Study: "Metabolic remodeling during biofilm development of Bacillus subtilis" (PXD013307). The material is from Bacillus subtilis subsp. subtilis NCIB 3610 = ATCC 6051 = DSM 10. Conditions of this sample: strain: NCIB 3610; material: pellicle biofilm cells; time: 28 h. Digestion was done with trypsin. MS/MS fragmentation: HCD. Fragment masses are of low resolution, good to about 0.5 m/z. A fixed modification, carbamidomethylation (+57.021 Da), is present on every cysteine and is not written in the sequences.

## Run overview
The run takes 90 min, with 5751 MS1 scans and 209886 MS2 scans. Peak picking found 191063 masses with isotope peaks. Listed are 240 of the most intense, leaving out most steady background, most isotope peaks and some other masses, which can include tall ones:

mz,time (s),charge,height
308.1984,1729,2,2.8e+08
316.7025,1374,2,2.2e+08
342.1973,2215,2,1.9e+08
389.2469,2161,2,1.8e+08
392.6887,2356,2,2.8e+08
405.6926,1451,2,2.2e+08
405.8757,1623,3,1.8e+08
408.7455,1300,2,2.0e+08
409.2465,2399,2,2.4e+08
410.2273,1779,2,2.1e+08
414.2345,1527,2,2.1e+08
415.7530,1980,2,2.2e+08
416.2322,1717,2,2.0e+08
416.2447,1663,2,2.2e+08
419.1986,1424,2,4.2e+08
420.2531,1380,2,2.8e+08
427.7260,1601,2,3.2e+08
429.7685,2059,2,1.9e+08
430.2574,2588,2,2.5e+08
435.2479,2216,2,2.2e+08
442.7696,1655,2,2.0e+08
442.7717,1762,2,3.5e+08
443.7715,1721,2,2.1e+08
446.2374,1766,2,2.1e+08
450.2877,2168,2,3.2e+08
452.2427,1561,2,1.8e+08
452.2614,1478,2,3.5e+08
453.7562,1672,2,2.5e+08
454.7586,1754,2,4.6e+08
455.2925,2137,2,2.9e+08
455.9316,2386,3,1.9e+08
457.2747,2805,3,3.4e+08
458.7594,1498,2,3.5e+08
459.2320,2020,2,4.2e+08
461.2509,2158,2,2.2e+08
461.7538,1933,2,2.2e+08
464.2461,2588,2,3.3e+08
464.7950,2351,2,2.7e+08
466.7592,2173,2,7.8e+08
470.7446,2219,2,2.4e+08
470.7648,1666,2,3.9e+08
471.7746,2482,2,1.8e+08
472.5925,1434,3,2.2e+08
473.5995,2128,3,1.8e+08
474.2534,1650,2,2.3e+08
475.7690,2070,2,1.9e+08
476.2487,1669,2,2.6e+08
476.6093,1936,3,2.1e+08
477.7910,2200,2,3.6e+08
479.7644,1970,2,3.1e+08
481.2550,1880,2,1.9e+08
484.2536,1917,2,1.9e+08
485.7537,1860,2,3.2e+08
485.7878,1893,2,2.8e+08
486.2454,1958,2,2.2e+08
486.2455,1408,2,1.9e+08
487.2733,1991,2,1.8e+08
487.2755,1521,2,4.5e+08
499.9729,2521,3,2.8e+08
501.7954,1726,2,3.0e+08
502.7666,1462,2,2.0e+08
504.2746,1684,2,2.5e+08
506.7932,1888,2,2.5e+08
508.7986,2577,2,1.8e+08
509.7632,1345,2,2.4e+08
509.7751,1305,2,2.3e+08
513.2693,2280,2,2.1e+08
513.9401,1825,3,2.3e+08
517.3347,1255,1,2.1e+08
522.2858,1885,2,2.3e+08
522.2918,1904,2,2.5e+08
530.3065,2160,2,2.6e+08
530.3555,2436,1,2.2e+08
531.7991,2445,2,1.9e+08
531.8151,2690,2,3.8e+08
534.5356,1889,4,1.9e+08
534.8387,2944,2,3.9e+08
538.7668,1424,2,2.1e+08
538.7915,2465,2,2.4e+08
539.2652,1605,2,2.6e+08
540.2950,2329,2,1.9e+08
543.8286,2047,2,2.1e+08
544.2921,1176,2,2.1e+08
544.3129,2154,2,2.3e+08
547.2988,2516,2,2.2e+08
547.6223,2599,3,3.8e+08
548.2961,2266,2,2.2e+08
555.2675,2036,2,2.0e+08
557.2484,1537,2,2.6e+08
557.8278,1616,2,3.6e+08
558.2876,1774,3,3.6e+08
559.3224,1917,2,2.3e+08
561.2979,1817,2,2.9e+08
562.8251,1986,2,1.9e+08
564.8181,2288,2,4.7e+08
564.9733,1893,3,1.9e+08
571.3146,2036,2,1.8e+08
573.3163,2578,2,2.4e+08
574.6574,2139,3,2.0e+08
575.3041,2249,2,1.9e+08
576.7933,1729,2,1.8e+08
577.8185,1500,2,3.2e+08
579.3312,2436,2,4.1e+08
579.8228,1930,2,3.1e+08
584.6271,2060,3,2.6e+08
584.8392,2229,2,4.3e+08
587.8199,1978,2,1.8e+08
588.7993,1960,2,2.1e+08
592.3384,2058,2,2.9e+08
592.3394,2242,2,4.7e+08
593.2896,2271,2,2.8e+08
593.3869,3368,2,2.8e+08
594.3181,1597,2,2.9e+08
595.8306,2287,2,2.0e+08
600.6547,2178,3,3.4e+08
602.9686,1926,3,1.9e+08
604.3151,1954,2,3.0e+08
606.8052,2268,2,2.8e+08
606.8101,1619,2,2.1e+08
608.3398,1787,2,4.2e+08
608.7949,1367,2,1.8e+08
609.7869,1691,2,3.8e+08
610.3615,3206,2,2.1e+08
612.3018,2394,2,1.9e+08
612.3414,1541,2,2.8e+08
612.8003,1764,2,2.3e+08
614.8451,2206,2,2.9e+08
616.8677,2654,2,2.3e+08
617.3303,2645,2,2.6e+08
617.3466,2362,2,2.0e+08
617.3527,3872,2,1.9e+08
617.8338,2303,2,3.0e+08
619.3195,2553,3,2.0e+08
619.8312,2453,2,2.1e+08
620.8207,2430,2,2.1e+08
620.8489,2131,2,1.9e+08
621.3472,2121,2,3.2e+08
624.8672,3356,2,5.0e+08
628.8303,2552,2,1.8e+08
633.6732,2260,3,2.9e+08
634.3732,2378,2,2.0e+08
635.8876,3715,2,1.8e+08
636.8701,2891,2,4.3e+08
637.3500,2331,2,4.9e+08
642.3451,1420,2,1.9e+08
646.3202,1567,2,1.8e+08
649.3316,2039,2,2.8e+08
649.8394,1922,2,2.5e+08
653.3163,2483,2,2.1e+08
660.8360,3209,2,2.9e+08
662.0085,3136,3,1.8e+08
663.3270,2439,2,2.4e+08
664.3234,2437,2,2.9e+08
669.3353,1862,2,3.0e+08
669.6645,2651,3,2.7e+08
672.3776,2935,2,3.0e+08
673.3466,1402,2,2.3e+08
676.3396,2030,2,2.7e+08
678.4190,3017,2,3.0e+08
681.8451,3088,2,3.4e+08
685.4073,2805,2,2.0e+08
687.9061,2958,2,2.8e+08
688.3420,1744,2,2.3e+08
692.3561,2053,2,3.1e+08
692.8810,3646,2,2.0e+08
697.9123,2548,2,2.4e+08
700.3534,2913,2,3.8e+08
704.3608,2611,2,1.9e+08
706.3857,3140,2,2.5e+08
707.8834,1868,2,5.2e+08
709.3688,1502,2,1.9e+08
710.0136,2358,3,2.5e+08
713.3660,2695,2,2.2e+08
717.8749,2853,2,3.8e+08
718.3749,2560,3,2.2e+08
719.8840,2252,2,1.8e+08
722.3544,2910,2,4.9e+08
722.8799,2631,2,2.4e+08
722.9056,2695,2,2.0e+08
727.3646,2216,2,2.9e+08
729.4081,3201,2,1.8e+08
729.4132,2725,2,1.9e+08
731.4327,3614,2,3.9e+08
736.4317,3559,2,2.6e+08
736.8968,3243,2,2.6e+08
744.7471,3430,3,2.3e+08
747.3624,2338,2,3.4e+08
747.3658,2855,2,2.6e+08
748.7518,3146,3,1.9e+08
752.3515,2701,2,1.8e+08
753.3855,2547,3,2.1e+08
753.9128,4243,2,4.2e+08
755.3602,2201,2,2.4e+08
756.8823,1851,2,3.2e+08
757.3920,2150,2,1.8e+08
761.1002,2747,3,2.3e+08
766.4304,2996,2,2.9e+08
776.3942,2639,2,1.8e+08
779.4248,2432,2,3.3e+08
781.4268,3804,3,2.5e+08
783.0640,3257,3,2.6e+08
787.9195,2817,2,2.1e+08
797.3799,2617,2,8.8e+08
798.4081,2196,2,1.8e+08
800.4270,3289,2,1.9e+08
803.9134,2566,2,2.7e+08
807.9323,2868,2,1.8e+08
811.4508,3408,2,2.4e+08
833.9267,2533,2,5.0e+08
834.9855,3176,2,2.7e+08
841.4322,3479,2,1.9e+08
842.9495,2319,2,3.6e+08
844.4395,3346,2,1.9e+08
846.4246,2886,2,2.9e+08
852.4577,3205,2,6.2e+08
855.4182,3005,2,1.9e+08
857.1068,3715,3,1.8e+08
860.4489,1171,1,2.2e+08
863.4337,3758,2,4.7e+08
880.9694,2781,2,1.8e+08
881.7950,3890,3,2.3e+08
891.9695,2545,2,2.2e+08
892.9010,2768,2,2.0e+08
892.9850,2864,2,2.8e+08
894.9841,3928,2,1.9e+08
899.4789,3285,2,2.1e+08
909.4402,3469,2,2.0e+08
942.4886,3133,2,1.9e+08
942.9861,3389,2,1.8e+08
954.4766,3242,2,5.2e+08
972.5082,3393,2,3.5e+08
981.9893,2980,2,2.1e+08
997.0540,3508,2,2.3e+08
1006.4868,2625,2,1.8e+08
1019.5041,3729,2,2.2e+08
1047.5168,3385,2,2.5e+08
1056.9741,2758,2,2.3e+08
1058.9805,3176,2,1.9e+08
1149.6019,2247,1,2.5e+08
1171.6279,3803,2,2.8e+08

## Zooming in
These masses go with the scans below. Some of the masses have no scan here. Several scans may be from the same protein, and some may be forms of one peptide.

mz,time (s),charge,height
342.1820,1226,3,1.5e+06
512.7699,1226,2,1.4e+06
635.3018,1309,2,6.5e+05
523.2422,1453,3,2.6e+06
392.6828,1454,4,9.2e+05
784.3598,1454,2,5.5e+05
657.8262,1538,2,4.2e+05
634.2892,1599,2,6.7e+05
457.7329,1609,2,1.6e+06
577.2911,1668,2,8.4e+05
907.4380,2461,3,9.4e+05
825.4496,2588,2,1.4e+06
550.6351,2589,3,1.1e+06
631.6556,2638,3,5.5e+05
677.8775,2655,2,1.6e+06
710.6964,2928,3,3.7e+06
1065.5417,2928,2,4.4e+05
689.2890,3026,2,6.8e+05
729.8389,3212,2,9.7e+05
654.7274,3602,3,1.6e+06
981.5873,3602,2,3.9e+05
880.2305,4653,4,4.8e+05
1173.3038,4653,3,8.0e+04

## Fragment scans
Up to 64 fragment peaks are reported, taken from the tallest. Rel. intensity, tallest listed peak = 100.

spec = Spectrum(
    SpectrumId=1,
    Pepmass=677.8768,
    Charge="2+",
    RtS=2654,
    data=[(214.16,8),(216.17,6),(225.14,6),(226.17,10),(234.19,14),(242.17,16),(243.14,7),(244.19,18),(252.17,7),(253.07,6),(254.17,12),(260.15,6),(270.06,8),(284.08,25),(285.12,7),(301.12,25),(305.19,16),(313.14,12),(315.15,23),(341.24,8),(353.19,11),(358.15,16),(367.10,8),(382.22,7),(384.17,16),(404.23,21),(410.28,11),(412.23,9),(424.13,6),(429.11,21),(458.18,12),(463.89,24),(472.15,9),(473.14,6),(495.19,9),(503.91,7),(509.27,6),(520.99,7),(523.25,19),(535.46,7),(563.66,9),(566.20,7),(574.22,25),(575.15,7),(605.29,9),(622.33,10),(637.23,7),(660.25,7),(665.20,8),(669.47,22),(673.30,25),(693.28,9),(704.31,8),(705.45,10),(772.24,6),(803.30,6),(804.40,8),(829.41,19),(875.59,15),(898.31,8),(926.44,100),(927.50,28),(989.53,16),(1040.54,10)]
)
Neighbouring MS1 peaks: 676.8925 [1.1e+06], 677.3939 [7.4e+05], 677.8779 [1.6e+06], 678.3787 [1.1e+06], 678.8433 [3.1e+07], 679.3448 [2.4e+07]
Peak annotations: 216.17 is y2-H2O, 234.19 is y2, 305.19 is y3, 315.15 is b3, 404.23 is y4, 412.23 is b4-NH3, 429.11 is b4, 463.89 is y10++, 509.27 is b5-NH3, 520.99 is y11++, 566.20 is b6-NH3, 574.22 is y6, 575.15 is y6 iso1, 665.20 is b7-NH3, 673.30 is y7, 772.24 is y8, 829.41 is y9, 926.44 is y10, 927.50 is y10 iso1, 1040.54 is y11
Call: AGWNPGVVGIVASK (99%)

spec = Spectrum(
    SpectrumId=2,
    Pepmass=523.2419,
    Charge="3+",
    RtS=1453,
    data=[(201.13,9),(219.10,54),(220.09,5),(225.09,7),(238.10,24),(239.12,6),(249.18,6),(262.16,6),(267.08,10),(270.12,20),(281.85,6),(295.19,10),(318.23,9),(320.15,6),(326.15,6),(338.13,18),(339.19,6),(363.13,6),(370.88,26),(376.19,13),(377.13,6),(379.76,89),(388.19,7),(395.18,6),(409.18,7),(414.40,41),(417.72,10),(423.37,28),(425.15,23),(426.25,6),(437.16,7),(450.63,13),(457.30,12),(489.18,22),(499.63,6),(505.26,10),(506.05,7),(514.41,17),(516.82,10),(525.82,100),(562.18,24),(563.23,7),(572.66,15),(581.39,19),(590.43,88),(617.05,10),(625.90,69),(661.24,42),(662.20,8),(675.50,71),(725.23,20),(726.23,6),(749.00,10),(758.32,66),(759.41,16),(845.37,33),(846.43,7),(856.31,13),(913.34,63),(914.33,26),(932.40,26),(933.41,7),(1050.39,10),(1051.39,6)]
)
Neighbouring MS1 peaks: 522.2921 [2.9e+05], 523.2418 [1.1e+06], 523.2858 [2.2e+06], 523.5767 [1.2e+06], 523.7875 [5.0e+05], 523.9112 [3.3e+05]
Peak annotations: 201.13 is b2-H2O, 219.10 is b2, 318.23 is b3, 320.15 is y2-H2O, 338.13 is y2, 363.13 is y5++, 417.72 is y10+++, 425.15 is y3, 426.25 is y3 iso1, 450.63 is y11+++, 457.30 is y7++, 525.82 is y8++, 562.18 is y4, 572.66 is b10++, 581.39 is y9-H2O++, 590.43 is y9++, 625.90 is y10++, 675.50 is y11++, 725.23 is y5, 726.23 is y5 iso1, 749.00 is y12++, 856.31 is y6, 913.34 is y7, 914.33 is y7 iso1, 1050.39 is y8, 1051.39 is y8 iso1
Call: AFVAEHGMYHSYR (99%)

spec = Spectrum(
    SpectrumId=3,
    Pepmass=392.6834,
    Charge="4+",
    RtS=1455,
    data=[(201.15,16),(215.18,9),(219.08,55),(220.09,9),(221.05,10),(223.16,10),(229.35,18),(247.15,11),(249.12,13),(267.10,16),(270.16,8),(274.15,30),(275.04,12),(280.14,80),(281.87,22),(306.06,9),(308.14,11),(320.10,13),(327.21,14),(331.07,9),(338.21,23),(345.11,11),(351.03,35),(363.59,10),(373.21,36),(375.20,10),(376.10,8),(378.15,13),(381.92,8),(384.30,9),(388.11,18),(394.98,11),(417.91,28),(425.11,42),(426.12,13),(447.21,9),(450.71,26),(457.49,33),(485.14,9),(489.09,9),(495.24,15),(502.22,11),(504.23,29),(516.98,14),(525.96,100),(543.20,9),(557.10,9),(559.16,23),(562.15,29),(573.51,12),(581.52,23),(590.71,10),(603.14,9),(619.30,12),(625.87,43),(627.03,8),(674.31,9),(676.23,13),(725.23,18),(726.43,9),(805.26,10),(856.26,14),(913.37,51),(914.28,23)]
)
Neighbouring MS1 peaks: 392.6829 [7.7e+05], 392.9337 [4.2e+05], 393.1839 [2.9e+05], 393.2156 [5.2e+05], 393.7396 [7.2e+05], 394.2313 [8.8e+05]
The same neutral mass as scan 2, at another charge and at about the same time. The peaks in common include scan 2's y4, y5, y6, y7, y7++, y8++, y9++ and y10++.
Peak annotations: 219.08 is b2, 320.10 is y2-H2O, 338.21 is y2, 351.03 is y8+++, 425.11 is y3, 426.12 is y3 iso1, 457.49 is y7++, 525.96 is y8++, 562.15 is y4, 590.71 is y9++, 625.87 is y10++, 725.23 is y5, 726.43 is y5 iso1, 856.26 is y6, 913.37 is y7, 914.28 is y7 iso1
Call: AFVAEHGMYHSYR (99%)

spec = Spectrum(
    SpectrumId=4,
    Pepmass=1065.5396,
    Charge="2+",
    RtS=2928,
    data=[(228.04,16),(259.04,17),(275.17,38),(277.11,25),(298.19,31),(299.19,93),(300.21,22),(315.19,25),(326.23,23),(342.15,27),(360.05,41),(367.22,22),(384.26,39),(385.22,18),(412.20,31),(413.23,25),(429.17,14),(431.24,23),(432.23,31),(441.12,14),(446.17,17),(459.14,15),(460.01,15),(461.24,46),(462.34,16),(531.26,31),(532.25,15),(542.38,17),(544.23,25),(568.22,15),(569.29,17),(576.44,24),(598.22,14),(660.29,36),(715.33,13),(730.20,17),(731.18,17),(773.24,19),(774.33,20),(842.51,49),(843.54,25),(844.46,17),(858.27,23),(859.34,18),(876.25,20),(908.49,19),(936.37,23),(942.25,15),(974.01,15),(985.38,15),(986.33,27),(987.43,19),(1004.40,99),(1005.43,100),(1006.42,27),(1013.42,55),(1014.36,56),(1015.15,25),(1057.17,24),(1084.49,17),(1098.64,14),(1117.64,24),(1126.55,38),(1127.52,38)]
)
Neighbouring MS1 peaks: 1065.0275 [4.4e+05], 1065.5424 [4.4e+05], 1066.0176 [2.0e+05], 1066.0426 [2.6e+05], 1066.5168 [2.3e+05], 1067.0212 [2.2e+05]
Peak annotations: 275.17 is y2, 299.19 is b3, 384.26 is a4, 412.20 is b4, 461.24 is y3, 462.34 is y3 iso1, 531.26 is a5, 660.29 is a6, 876.25 is b8, 1004.40 is y8, 1013.42 is b9, 1117.64 is y9, 1126.55 is b10
Call: IANLFEGMHIPTTEDWKK (90%)

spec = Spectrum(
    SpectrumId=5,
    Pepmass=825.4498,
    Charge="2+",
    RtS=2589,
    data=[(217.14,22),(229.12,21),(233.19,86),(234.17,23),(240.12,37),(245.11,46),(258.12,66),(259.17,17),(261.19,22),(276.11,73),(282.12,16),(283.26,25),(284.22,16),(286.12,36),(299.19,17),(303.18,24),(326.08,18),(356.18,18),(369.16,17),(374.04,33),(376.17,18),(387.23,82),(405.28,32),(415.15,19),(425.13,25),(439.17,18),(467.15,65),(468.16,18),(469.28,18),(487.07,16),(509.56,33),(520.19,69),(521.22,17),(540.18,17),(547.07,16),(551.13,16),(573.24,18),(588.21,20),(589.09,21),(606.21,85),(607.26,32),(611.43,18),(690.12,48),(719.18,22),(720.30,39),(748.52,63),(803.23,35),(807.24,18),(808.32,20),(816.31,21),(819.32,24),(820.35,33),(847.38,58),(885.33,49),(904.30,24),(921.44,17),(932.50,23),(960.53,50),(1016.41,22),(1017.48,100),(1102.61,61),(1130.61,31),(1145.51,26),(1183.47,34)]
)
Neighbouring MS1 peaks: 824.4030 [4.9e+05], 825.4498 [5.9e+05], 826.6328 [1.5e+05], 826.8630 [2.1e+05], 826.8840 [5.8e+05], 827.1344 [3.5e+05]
Peak annotations: 276.11 is y2, 405.28 is y3, 439.17 is a3, 467.15 is b3, 468.16 is b3 iso1, 520.19 is y4, 521.22 is y4 iso1, 547.07 is b4-NH3, 690.12 is y6, 748.52 is b6, 803.23 is y7, 816.31 is p-H2O++, 847.38 is b7, 960.53 is b8, 1017.48 is b9, 1130.61 is b10, 1183.47 is y11
Call: FYRPAIVLGIDEEK (99%)

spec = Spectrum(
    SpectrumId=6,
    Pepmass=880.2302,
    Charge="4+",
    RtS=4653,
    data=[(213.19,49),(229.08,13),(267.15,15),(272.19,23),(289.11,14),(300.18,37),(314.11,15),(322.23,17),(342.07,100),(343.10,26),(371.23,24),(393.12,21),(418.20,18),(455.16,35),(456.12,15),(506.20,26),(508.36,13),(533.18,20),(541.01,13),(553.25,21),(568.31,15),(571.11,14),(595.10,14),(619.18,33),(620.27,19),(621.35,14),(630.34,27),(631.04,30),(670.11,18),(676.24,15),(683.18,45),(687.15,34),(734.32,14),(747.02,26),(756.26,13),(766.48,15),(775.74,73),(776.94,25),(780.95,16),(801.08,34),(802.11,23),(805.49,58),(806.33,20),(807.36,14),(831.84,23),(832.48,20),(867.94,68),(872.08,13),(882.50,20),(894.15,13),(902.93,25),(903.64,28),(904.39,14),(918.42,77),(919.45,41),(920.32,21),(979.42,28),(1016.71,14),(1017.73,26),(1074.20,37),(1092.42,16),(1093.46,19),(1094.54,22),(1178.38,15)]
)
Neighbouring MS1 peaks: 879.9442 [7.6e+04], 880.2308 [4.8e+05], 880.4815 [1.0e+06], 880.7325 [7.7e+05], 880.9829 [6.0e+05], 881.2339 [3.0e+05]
Peak annotations: 267.15 is y4++, 289.11 is y2, 322.23 is b3, 393.12 is b4, 418.20 is y3, 506.20 is b5, 508.36 is b10++, 533.18 is y4, 619.18 is b6, 630.34 is b12++, 670.11 is y5, 676.24 is b7, 687.15 is b13++, 747.02 is y13++, 801.08 is b15++, 805.49 is b8, 806.33 is b8 iso1, 831.84 is y15++, 867.94 is y16++, 902.93 is y17++, 918.42 is b9, 919.45 is b9 iso1, 979.42 is y8, 1092.42 is y9
Call: LAHALLGELPDELLDLAAIGTIADLVPLHDENR (99%)

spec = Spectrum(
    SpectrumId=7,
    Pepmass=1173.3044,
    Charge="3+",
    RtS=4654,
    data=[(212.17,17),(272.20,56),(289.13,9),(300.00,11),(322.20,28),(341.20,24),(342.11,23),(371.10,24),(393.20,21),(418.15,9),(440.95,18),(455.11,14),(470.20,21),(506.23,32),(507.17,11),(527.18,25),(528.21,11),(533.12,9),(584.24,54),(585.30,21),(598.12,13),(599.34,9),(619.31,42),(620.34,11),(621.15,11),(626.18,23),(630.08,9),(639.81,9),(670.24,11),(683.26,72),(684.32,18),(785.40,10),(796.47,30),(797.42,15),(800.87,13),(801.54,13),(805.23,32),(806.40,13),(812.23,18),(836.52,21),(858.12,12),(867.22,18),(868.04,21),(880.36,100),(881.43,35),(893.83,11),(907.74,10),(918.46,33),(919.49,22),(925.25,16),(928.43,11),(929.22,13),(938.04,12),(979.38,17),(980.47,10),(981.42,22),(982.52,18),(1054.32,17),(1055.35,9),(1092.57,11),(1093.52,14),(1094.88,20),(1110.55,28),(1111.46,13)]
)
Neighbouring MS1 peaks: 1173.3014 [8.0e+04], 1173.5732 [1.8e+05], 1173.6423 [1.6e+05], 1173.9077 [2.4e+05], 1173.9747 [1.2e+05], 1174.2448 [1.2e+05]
The same neutral mass as scan 6, at another charge and at about the same time. Shared peaks include scan 6's b9, b15++, y2, y3, y4, y5, y8 and y9.
Peak annotations: 289.13 is y2, 322.20 is b3, 393.20 is b4, 418.15 is y3, 506.23 is b5, 507.17 is b5 iso1, 533.12 is y4, 619.31 is b6, 620.34 is b6 iso1, 670.24 is y5, 800.87 is b15++, 880.36 is y7, 881.43 is y7 iso1, 918.46 is b9, 919.49 is b9 iso1, 928.43 is b18++, 979.38 is y8, 980.47 is y8 iso1, 1092.57 is y9
Call: LAHALLGELPDELLDLAAIGTIADLVPLHDENR (99%)

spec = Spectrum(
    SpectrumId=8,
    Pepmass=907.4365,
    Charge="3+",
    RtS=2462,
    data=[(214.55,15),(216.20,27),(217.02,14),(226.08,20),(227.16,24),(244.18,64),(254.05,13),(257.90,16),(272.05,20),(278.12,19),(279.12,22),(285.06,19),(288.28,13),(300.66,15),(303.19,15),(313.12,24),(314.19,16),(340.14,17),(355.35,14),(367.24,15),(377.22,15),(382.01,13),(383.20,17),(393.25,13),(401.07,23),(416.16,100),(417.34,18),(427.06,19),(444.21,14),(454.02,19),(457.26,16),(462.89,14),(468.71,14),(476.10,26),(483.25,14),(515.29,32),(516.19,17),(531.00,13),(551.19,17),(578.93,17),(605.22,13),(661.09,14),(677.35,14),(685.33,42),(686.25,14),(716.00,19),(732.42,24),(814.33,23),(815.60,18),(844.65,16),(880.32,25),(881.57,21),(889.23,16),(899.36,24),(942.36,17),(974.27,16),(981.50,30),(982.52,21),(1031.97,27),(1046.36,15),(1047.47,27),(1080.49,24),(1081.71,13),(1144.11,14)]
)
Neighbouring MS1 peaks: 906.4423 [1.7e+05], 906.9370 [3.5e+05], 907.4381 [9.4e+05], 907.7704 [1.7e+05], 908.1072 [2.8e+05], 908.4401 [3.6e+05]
Peak annotations: 226.08 is b2-H2O, 244.18 is b2, 313.12 is b3-H2O, 401.07 is b4-NH3, 416.16 is y4, 417.34 is y4 iso1, 515.29 is y5, 685.33 is y7, 686.25 is y7 iso1, 814.33 is y8, 844.65 is y16++, 942.36 is y9, 974.27 is y18++
Call: NESSQLDCVGFNKGELQEGIVPGSR (90%)

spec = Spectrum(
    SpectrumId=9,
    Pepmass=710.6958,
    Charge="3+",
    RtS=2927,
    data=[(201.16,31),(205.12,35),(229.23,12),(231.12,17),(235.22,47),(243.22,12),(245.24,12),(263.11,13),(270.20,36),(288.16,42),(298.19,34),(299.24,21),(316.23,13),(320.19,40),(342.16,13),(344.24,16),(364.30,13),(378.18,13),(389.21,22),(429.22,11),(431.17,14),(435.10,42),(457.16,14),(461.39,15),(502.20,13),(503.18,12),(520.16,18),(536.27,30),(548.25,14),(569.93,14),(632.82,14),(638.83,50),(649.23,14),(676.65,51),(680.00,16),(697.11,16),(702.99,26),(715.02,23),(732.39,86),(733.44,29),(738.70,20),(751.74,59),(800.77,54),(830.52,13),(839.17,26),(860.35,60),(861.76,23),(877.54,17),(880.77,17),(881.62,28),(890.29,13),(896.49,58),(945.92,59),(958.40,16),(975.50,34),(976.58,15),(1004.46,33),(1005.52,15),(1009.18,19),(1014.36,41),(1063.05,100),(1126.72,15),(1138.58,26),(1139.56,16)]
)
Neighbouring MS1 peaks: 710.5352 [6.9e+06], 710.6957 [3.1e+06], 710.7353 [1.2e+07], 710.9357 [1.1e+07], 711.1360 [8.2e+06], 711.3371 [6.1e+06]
Same neutral mass as scan 4, at another charge and at about the same time. The peaks in common include scan 4's b10, y3 and y8.
Peak annotations: 231.12 is y3++, 461.39 is y3, 860.35 is y14++, 1004.46 is y8, 1005.52 is y8 iso1, 1009.18 is y17++, 1126.72 is b10
Call: IANLFEGMHIPTTEDWKK (90%)

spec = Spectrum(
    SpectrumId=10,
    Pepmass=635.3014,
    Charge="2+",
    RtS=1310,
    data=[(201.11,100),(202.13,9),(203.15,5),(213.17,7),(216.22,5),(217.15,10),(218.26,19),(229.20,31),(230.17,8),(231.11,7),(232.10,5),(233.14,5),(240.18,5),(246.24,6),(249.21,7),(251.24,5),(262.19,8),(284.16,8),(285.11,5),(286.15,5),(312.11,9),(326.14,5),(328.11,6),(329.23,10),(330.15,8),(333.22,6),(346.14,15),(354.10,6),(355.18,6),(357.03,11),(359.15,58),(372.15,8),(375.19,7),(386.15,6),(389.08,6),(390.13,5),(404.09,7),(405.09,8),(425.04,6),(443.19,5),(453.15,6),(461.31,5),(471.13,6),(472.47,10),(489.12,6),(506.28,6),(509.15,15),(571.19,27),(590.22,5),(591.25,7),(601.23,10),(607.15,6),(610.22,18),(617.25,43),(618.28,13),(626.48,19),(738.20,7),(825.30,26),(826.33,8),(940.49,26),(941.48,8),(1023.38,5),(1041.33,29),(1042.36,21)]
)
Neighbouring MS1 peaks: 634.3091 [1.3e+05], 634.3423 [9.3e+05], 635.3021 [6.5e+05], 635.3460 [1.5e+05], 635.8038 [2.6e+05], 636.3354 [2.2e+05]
Peak annotations: 201.11 is a2, 218.26 is y2, 229.20 is b2, 312.11 is b3-H2O, 328.11 is y3-H2O, 329.23 is y3-NH3, 346.14 is y3, 509.15 is y4, 610.22 is y5, 626.48 is p-H2O++, 738.20 is y6, 825.30 is y7, 826.33 is y7 iso1, 940.49 is y8, 941.48 is y8 iso1, 1023.38 is y9-H2O, 1041.33 is y9, 1042.36 is y9 iso1
Call: DLTDSQTYQAK (99%)

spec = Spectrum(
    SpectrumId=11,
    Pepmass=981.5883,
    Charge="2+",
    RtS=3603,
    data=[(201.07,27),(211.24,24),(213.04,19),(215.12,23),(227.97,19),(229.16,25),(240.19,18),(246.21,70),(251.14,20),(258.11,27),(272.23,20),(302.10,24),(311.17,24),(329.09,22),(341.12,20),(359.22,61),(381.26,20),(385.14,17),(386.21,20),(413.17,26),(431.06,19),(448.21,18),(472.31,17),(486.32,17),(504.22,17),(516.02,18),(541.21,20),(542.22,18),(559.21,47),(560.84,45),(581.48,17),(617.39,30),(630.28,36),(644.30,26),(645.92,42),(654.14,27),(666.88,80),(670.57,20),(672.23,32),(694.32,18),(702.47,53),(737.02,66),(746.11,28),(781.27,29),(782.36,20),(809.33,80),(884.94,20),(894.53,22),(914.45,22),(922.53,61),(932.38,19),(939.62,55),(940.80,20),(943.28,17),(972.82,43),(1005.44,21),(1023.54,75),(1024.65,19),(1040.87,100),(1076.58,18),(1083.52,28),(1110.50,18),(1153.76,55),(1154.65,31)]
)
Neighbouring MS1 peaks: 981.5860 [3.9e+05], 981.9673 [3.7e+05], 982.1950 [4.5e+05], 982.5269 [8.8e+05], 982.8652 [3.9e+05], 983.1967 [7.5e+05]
Peak annotations: 201.07 is b2, 229.16 is y2-NH3, 246.21 is y2, 302.10 is b3, 341.12 is y3-H2O, 359.22 is y3, 413.17 is b4-H2O, 431.06 is b4, 472.31 is y4, 541.21 is b5-H2O, 559.21 is b5, 560.84 is b10++, 617.39 is b11++, 630.28 is y6, 644.30 is a6, 645.92 is y12++, 666.88 is b12++, 672.23 is b6, 702.47 is y13++ or b13++, 809.33 is b7, 894.53 is a8, 922.53 is b8, 939.62 is y9, 940.80 is y9 iso1, 972.82 is p-H2O++, 1005.44 is b9-H2O, 1023.54 is b9, 1024.65 is b9 iso1, 1153.76 is y11, 1154.65 is y11 iso1
Call: SLTEQLHITPLVASLLVK (99%)

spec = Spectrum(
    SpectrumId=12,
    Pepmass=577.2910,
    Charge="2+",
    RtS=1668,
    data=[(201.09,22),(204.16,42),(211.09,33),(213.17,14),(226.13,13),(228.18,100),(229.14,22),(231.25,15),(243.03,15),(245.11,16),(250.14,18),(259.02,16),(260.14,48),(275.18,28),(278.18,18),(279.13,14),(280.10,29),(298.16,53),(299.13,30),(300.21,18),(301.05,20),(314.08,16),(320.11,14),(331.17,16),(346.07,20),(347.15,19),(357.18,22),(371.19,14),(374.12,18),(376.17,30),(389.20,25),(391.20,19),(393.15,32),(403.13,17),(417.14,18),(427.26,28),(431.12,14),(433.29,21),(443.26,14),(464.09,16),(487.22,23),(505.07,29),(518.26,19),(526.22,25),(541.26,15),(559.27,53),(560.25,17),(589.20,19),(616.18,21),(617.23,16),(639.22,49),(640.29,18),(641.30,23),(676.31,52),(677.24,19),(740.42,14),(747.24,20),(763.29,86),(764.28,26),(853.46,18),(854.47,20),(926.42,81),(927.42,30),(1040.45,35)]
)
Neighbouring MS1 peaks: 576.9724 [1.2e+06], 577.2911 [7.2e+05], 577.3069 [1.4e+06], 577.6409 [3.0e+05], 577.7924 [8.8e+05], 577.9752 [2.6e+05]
Peak annotations: 211.09 is b2-NH3, 228.18 is b2, 260.14 is y2, 371.19 is y3-H2O, 374.12 is b3-NH3, 389.20 is y3, 391.20 is b3, 518.26 is y4, 589.20 is y5, 676.31 is y6, 677.24 is y6 iso1, 747.24 is b7-H2O, 763.29 is y7, 764.28 is y7 iso1, 926.42 is y8, 927.42 is y8 iso1, 1040.45 is y9
Call: LNYSSAEELK (99%)

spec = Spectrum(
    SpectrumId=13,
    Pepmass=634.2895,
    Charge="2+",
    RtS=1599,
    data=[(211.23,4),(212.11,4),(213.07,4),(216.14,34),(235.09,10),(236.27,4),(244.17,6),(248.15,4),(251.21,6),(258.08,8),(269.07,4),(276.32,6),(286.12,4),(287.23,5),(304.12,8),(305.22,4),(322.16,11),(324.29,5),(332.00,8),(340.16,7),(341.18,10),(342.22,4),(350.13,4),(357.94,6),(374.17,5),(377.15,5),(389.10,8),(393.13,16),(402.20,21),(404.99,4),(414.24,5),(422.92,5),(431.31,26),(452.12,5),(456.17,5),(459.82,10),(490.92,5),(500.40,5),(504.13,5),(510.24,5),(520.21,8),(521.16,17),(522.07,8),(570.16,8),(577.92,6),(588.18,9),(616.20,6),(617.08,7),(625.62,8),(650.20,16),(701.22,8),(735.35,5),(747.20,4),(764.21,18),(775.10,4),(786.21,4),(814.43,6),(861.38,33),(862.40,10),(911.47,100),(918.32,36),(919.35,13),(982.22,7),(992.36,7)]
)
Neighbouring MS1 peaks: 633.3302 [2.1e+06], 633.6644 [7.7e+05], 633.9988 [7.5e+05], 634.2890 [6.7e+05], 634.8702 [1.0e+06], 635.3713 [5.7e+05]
Peak annotations: 304.12 is y2-H2O, 322.16 is y2, 332.00 is b3-H2O, 350.13 is b3, 389.10 is b4-H2O, 393.13 is y3, 431.31 is y7++, 459.82 is y8++, 521.16 is y4, 522.07 is y4 iso1, 650.20 is y5, 764.21 is y6, 861.38 is y7, 862.40 is y7 iso1, 918.32 is y8, 919.35 is y8 iso1
Call: EGYGPNEQAFR (99%)

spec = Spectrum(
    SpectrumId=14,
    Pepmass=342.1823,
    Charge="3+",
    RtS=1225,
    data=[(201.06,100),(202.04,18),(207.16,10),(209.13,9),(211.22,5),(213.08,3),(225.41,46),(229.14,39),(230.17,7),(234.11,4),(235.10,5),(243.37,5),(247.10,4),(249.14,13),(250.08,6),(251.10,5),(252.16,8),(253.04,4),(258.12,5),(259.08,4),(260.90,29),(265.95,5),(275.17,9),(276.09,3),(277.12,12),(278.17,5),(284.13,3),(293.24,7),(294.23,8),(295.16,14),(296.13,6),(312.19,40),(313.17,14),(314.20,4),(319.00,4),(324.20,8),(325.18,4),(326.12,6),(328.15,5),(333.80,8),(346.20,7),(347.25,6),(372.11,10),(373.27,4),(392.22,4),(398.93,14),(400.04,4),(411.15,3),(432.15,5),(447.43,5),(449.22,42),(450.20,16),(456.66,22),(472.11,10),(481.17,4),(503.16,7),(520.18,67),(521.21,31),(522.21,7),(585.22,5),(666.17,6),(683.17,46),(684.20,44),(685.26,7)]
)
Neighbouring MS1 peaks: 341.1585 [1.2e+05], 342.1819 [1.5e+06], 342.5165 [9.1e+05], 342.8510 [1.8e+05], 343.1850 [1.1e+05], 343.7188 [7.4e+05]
Peak annotations: 201.06 is a2, 225.41 is y3++, 229.14 is b2, 260.90 is y4++, 294.23 is y2-H2O, 295.16 is y2-NH3, 312.19 is y2, 324.20 is b3-H2O, 398.93 is y6++, 449.22 is y3, 450.20 is y3 iso1, 456.66 is y7++, 520.18 is y4, 521.21 is y4 iso1
Call: IDLYAHHR (99%)

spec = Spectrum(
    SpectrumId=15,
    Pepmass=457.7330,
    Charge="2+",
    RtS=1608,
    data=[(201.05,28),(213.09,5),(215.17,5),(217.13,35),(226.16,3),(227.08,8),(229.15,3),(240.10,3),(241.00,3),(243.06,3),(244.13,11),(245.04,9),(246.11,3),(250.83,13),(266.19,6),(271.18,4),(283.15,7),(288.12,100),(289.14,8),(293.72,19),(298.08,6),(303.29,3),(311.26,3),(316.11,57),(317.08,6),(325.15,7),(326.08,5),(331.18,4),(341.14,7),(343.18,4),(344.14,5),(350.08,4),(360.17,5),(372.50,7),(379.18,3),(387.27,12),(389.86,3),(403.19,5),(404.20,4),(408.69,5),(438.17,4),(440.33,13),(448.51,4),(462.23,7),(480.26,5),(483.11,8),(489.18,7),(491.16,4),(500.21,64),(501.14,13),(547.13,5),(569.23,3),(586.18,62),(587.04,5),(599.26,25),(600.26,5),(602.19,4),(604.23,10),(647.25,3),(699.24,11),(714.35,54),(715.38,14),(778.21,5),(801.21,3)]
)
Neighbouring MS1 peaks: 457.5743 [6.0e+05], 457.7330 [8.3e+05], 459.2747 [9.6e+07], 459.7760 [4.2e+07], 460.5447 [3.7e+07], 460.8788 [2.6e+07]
Peak annotations: 201.05 is b2, 250.83 is y4++, 288.12 is y2 or a3, 298.08 is b3-H2O, 316.11 is b3, 403.19 is y3, 483.11 is y4-NH3, 500.21 is y4, 501.14 is y4 iso1, 599.26 is y5, 600.26 is y5 iso1, 714.35 is y6, 715.38 is y6 iso1
Call: AEDVPDLR (99%)

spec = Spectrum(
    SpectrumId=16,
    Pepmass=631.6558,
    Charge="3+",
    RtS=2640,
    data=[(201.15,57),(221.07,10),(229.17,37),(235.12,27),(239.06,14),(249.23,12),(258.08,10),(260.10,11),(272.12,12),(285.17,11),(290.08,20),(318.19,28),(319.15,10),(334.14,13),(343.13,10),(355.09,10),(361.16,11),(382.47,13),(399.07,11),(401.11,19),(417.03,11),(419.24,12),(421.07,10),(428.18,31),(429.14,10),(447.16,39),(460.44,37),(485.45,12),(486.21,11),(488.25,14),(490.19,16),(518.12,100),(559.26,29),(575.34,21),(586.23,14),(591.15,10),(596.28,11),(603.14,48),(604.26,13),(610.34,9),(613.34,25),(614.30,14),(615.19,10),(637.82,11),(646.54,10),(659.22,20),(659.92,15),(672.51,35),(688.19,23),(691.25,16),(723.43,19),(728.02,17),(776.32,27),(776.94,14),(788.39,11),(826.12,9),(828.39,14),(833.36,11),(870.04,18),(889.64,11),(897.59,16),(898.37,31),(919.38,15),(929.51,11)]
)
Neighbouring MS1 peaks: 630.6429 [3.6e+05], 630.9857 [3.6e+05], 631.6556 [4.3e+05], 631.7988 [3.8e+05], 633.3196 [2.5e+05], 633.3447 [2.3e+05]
Peak annotations: 201.15 is a2, 229.17 is b2, 260.10 is y2, 361.16 is y3, 460.44 is y9++, 518.12 is y15+++, 691.25 is y7, 723.43 is b6, 728.02 is y14++, 889.64 is y17++, 919.38 is y9
Call: DILPHFGGHPMAAGMTLK (99%)

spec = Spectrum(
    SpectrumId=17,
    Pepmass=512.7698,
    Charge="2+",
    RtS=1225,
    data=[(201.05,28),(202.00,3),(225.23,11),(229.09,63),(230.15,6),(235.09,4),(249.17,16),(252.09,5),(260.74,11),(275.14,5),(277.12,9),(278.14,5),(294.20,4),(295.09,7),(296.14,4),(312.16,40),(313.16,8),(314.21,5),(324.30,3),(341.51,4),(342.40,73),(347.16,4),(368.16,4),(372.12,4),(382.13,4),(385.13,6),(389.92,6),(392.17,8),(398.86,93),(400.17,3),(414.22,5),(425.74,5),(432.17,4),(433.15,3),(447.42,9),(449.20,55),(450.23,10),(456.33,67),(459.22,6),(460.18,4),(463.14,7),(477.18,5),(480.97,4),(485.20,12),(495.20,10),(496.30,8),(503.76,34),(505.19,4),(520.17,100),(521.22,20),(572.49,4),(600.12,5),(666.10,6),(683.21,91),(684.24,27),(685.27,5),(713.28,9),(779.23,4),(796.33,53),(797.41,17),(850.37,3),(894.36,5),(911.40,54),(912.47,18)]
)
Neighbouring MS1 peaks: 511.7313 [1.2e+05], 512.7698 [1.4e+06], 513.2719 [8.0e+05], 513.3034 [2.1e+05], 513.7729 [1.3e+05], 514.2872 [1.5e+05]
Same neutral mass as scan 14, at another charge and at about the same time. The peaks in common include that scan's b2, y2, y3, y4, y4++, y6++ and y7++.
Peak annotations: 201.05 is a2, 229.09 is b2, 260.74 is y4++, 294.20 is y2-H2O, 295.09 is y2-NH3, 312.16 is y2, 324.30 is b3-H2O, 342.40 is y5++, 398.86 is y6++, 432.17 is y3-NH3, 447.42 is y7-H2O++, 449.20 is y3, 450.23 is y3 iso1, 456.33 is y7++, 477.18 is a4, 503.76 is p-H2O++, 505.19 is b4, 520.17 is y4, 521.22 is y4 iso1, 683.21 is y5, 684.24 is y5 iso1, 713.28 is b6, 796.33 is y6, 797.41 is y6 iso1, 850.37 is b7, 894.36 is y7-NH3, 911.40 is y7, 912.47 is y7 iso1
Call: IDLYAHHR (99%)

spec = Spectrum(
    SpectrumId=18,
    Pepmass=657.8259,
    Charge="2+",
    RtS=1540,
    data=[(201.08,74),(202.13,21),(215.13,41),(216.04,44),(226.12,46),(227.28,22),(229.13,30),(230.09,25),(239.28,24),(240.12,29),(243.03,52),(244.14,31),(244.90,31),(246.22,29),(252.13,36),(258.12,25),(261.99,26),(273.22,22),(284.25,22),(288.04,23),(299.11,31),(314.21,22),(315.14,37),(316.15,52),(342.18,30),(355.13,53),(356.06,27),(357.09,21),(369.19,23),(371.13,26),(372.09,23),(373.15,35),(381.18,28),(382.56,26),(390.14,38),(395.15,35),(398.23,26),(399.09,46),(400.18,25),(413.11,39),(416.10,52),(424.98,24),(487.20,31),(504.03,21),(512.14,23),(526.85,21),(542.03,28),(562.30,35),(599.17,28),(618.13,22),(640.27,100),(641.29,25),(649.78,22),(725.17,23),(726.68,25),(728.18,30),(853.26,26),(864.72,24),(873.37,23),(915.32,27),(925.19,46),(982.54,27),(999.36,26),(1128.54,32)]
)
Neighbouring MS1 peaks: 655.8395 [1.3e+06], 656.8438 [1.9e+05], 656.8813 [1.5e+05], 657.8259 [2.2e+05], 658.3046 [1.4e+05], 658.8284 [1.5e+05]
Peak annotations: 261.99 is y2, 288.04 is a2, 316.15 is b2, 390.14 is y3, 982.54 is y8-NH3, 999.36 is y8, 1128.54 is y9
Call: WEIQRPDQDK (99%)

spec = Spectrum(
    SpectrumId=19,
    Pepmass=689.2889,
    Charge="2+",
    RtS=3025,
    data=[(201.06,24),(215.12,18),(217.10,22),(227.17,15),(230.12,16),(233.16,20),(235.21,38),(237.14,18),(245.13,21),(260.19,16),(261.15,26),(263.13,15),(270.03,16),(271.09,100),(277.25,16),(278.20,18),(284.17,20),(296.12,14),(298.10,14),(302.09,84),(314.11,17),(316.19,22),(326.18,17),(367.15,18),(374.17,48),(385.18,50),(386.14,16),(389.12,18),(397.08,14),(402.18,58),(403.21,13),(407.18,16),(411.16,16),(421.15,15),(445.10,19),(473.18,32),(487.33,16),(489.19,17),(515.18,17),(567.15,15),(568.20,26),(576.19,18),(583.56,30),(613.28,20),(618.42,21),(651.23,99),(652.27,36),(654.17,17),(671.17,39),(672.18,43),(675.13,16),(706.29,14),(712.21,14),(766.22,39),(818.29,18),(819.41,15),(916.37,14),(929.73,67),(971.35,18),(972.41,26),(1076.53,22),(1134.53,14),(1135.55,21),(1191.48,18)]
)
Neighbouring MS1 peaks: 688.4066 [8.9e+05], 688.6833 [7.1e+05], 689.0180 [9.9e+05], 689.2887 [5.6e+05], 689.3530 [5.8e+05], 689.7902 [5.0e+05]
Peak annotations: 260.19 is y2-H2O, 261.15 is y2-NH3, 278.20 is y2, 284.17 is b3-H2O, 302.09 is b3, 326.18 is y5++, 389.12 is y3-H2O, 407.18 is y3, 421.15 is a4, 651.23 is y5, 652.27 is y5 iso1, 766.22 is y6, 929.73 is y7, 971.35 is b8, 1076.53 is y8, 1191.48 is y9
Call: DADFYDPFEMK (99%)

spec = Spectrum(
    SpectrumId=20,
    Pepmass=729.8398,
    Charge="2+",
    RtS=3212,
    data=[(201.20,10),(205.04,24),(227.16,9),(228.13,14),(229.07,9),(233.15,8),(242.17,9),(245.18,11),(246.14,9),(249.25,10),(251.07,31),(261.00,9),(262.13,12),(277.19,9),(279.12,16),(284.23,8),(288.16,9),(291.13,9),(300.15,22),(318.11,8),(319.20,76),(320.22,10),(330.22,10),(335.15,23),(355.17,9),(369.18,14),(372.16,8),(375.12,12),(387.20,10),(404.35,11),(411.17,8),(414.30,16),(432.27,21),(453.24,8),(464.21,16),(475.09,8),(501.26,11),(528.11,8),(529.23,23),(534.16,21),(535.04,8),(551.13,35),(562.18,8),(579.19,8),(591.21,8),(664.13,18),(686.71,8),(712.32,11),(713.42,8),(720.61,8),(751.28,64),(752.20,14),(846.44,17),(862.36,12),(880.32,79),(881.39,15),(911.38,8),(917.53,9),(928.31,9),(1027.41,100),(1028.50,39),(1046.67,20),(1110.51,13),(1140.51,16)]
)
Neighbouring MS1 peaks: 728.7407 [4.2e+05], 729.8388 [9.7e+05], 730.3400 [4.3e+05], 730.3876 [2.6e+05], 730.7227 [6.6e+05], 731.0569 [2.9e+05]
Peak annotations: 205.04 is b2, 291.13 is a3, 318.11 is y2-NH3, 319.20 is b3, 335.15 is y2, 432.27 is b4, 464.21 is y3, 534.16 is y4-NH3, 535.04 is y4-NH3 iso1, 551.13 is y4, 562.18 is b5-NH3, 579.19 is b5, 664.13 is y5, 751.28 is y6, 752.20 is y6 iso1, 862.36 is y7-H2O, 880.32 is y7, 881.39 is y7 iso1, 1027.41 is y8, 1028.50 is y8 iso1, 1140.51 is y9
Call: GFNLFESLSECR (99%)

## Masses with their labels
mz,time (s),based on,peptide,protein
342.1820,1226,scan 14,IDLYAHHR,nrdE (or a close relative)
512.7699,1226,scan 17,IDLYAHHR,nrdE (or a close relative)
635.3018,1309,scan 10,DLTDSQTYQAK,recJ
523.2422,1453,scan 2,AFVAEHGMYHSYR,nrdE
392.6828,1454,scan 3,AFVAEHGMYHSYR,nrdE
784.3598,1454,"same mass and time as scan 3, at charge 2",AFVAEHGMYHSYR,nrdE
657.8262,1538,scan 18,WEIQRPDQDK,recJ
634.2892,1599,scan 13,EGYGPNEQAFR,recJ
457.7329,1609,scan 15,AEDVPDLR,recJ
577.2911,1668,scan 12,LNYSSAEELK,recJ
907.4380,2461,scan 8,NESSQLDCVGFNKGELQEGIVPGSR,recJ
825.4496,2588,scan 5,FYRPAIVLGIDEEK,recJ
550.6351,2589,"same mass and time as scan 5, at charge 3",FYRPAIVLGIDEEK,recJ
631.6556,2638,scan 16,DILPHFGGHPMAAGMTLK,recJ
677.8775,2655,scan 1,AGWNPGVVGIVASK,recJ
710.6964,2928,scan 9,IANLFEGMHIPTTEDWKK,nrdE
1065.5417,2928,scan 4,IANLFEGMHIPTTEDWKK,nrdE
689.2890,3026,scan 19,DADFYDPFEMK,recJ
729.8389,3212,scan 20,GFNLFESLSECR,recJ
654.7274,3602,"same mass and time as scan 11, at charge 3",SLTEQLHITPLVASLLVK,recJ
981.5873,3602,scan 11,SLTEQLHITPLVASLLVK,recJ
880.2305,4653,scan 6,LAHALLGELPDELLDLAAIGTIADLVPLHDENR,recJ
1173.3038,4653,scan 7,LAHALLGELPDELLDLAAIGTIADLVPLHDENR,recJ

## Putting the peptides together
- Scans 1, 5, 6, 7, 8, 10, 11, 12, 13, 15, 16, 18, 19 and 20: 13 peptides of Single-stranded-DNA-specific exonuclease RecJ (recJ, O32044). These scans cover residues 8-17, 20-37, 54-64, 121-131, 206-238, 351-364, 369-382, 394-431, 511-535, 737-747 and 757-766 of its 786 residues.
- Scans 2, 3, 4, 9, 14 and 17: 3 peptides of Ribonucleoside-diphosphate reductase subunit alpha (nrdE, P50620). These scans cover residues 543-560, 563-575 and 670-677 of its 700 residues. 1 of the peptides could also come from a close relative.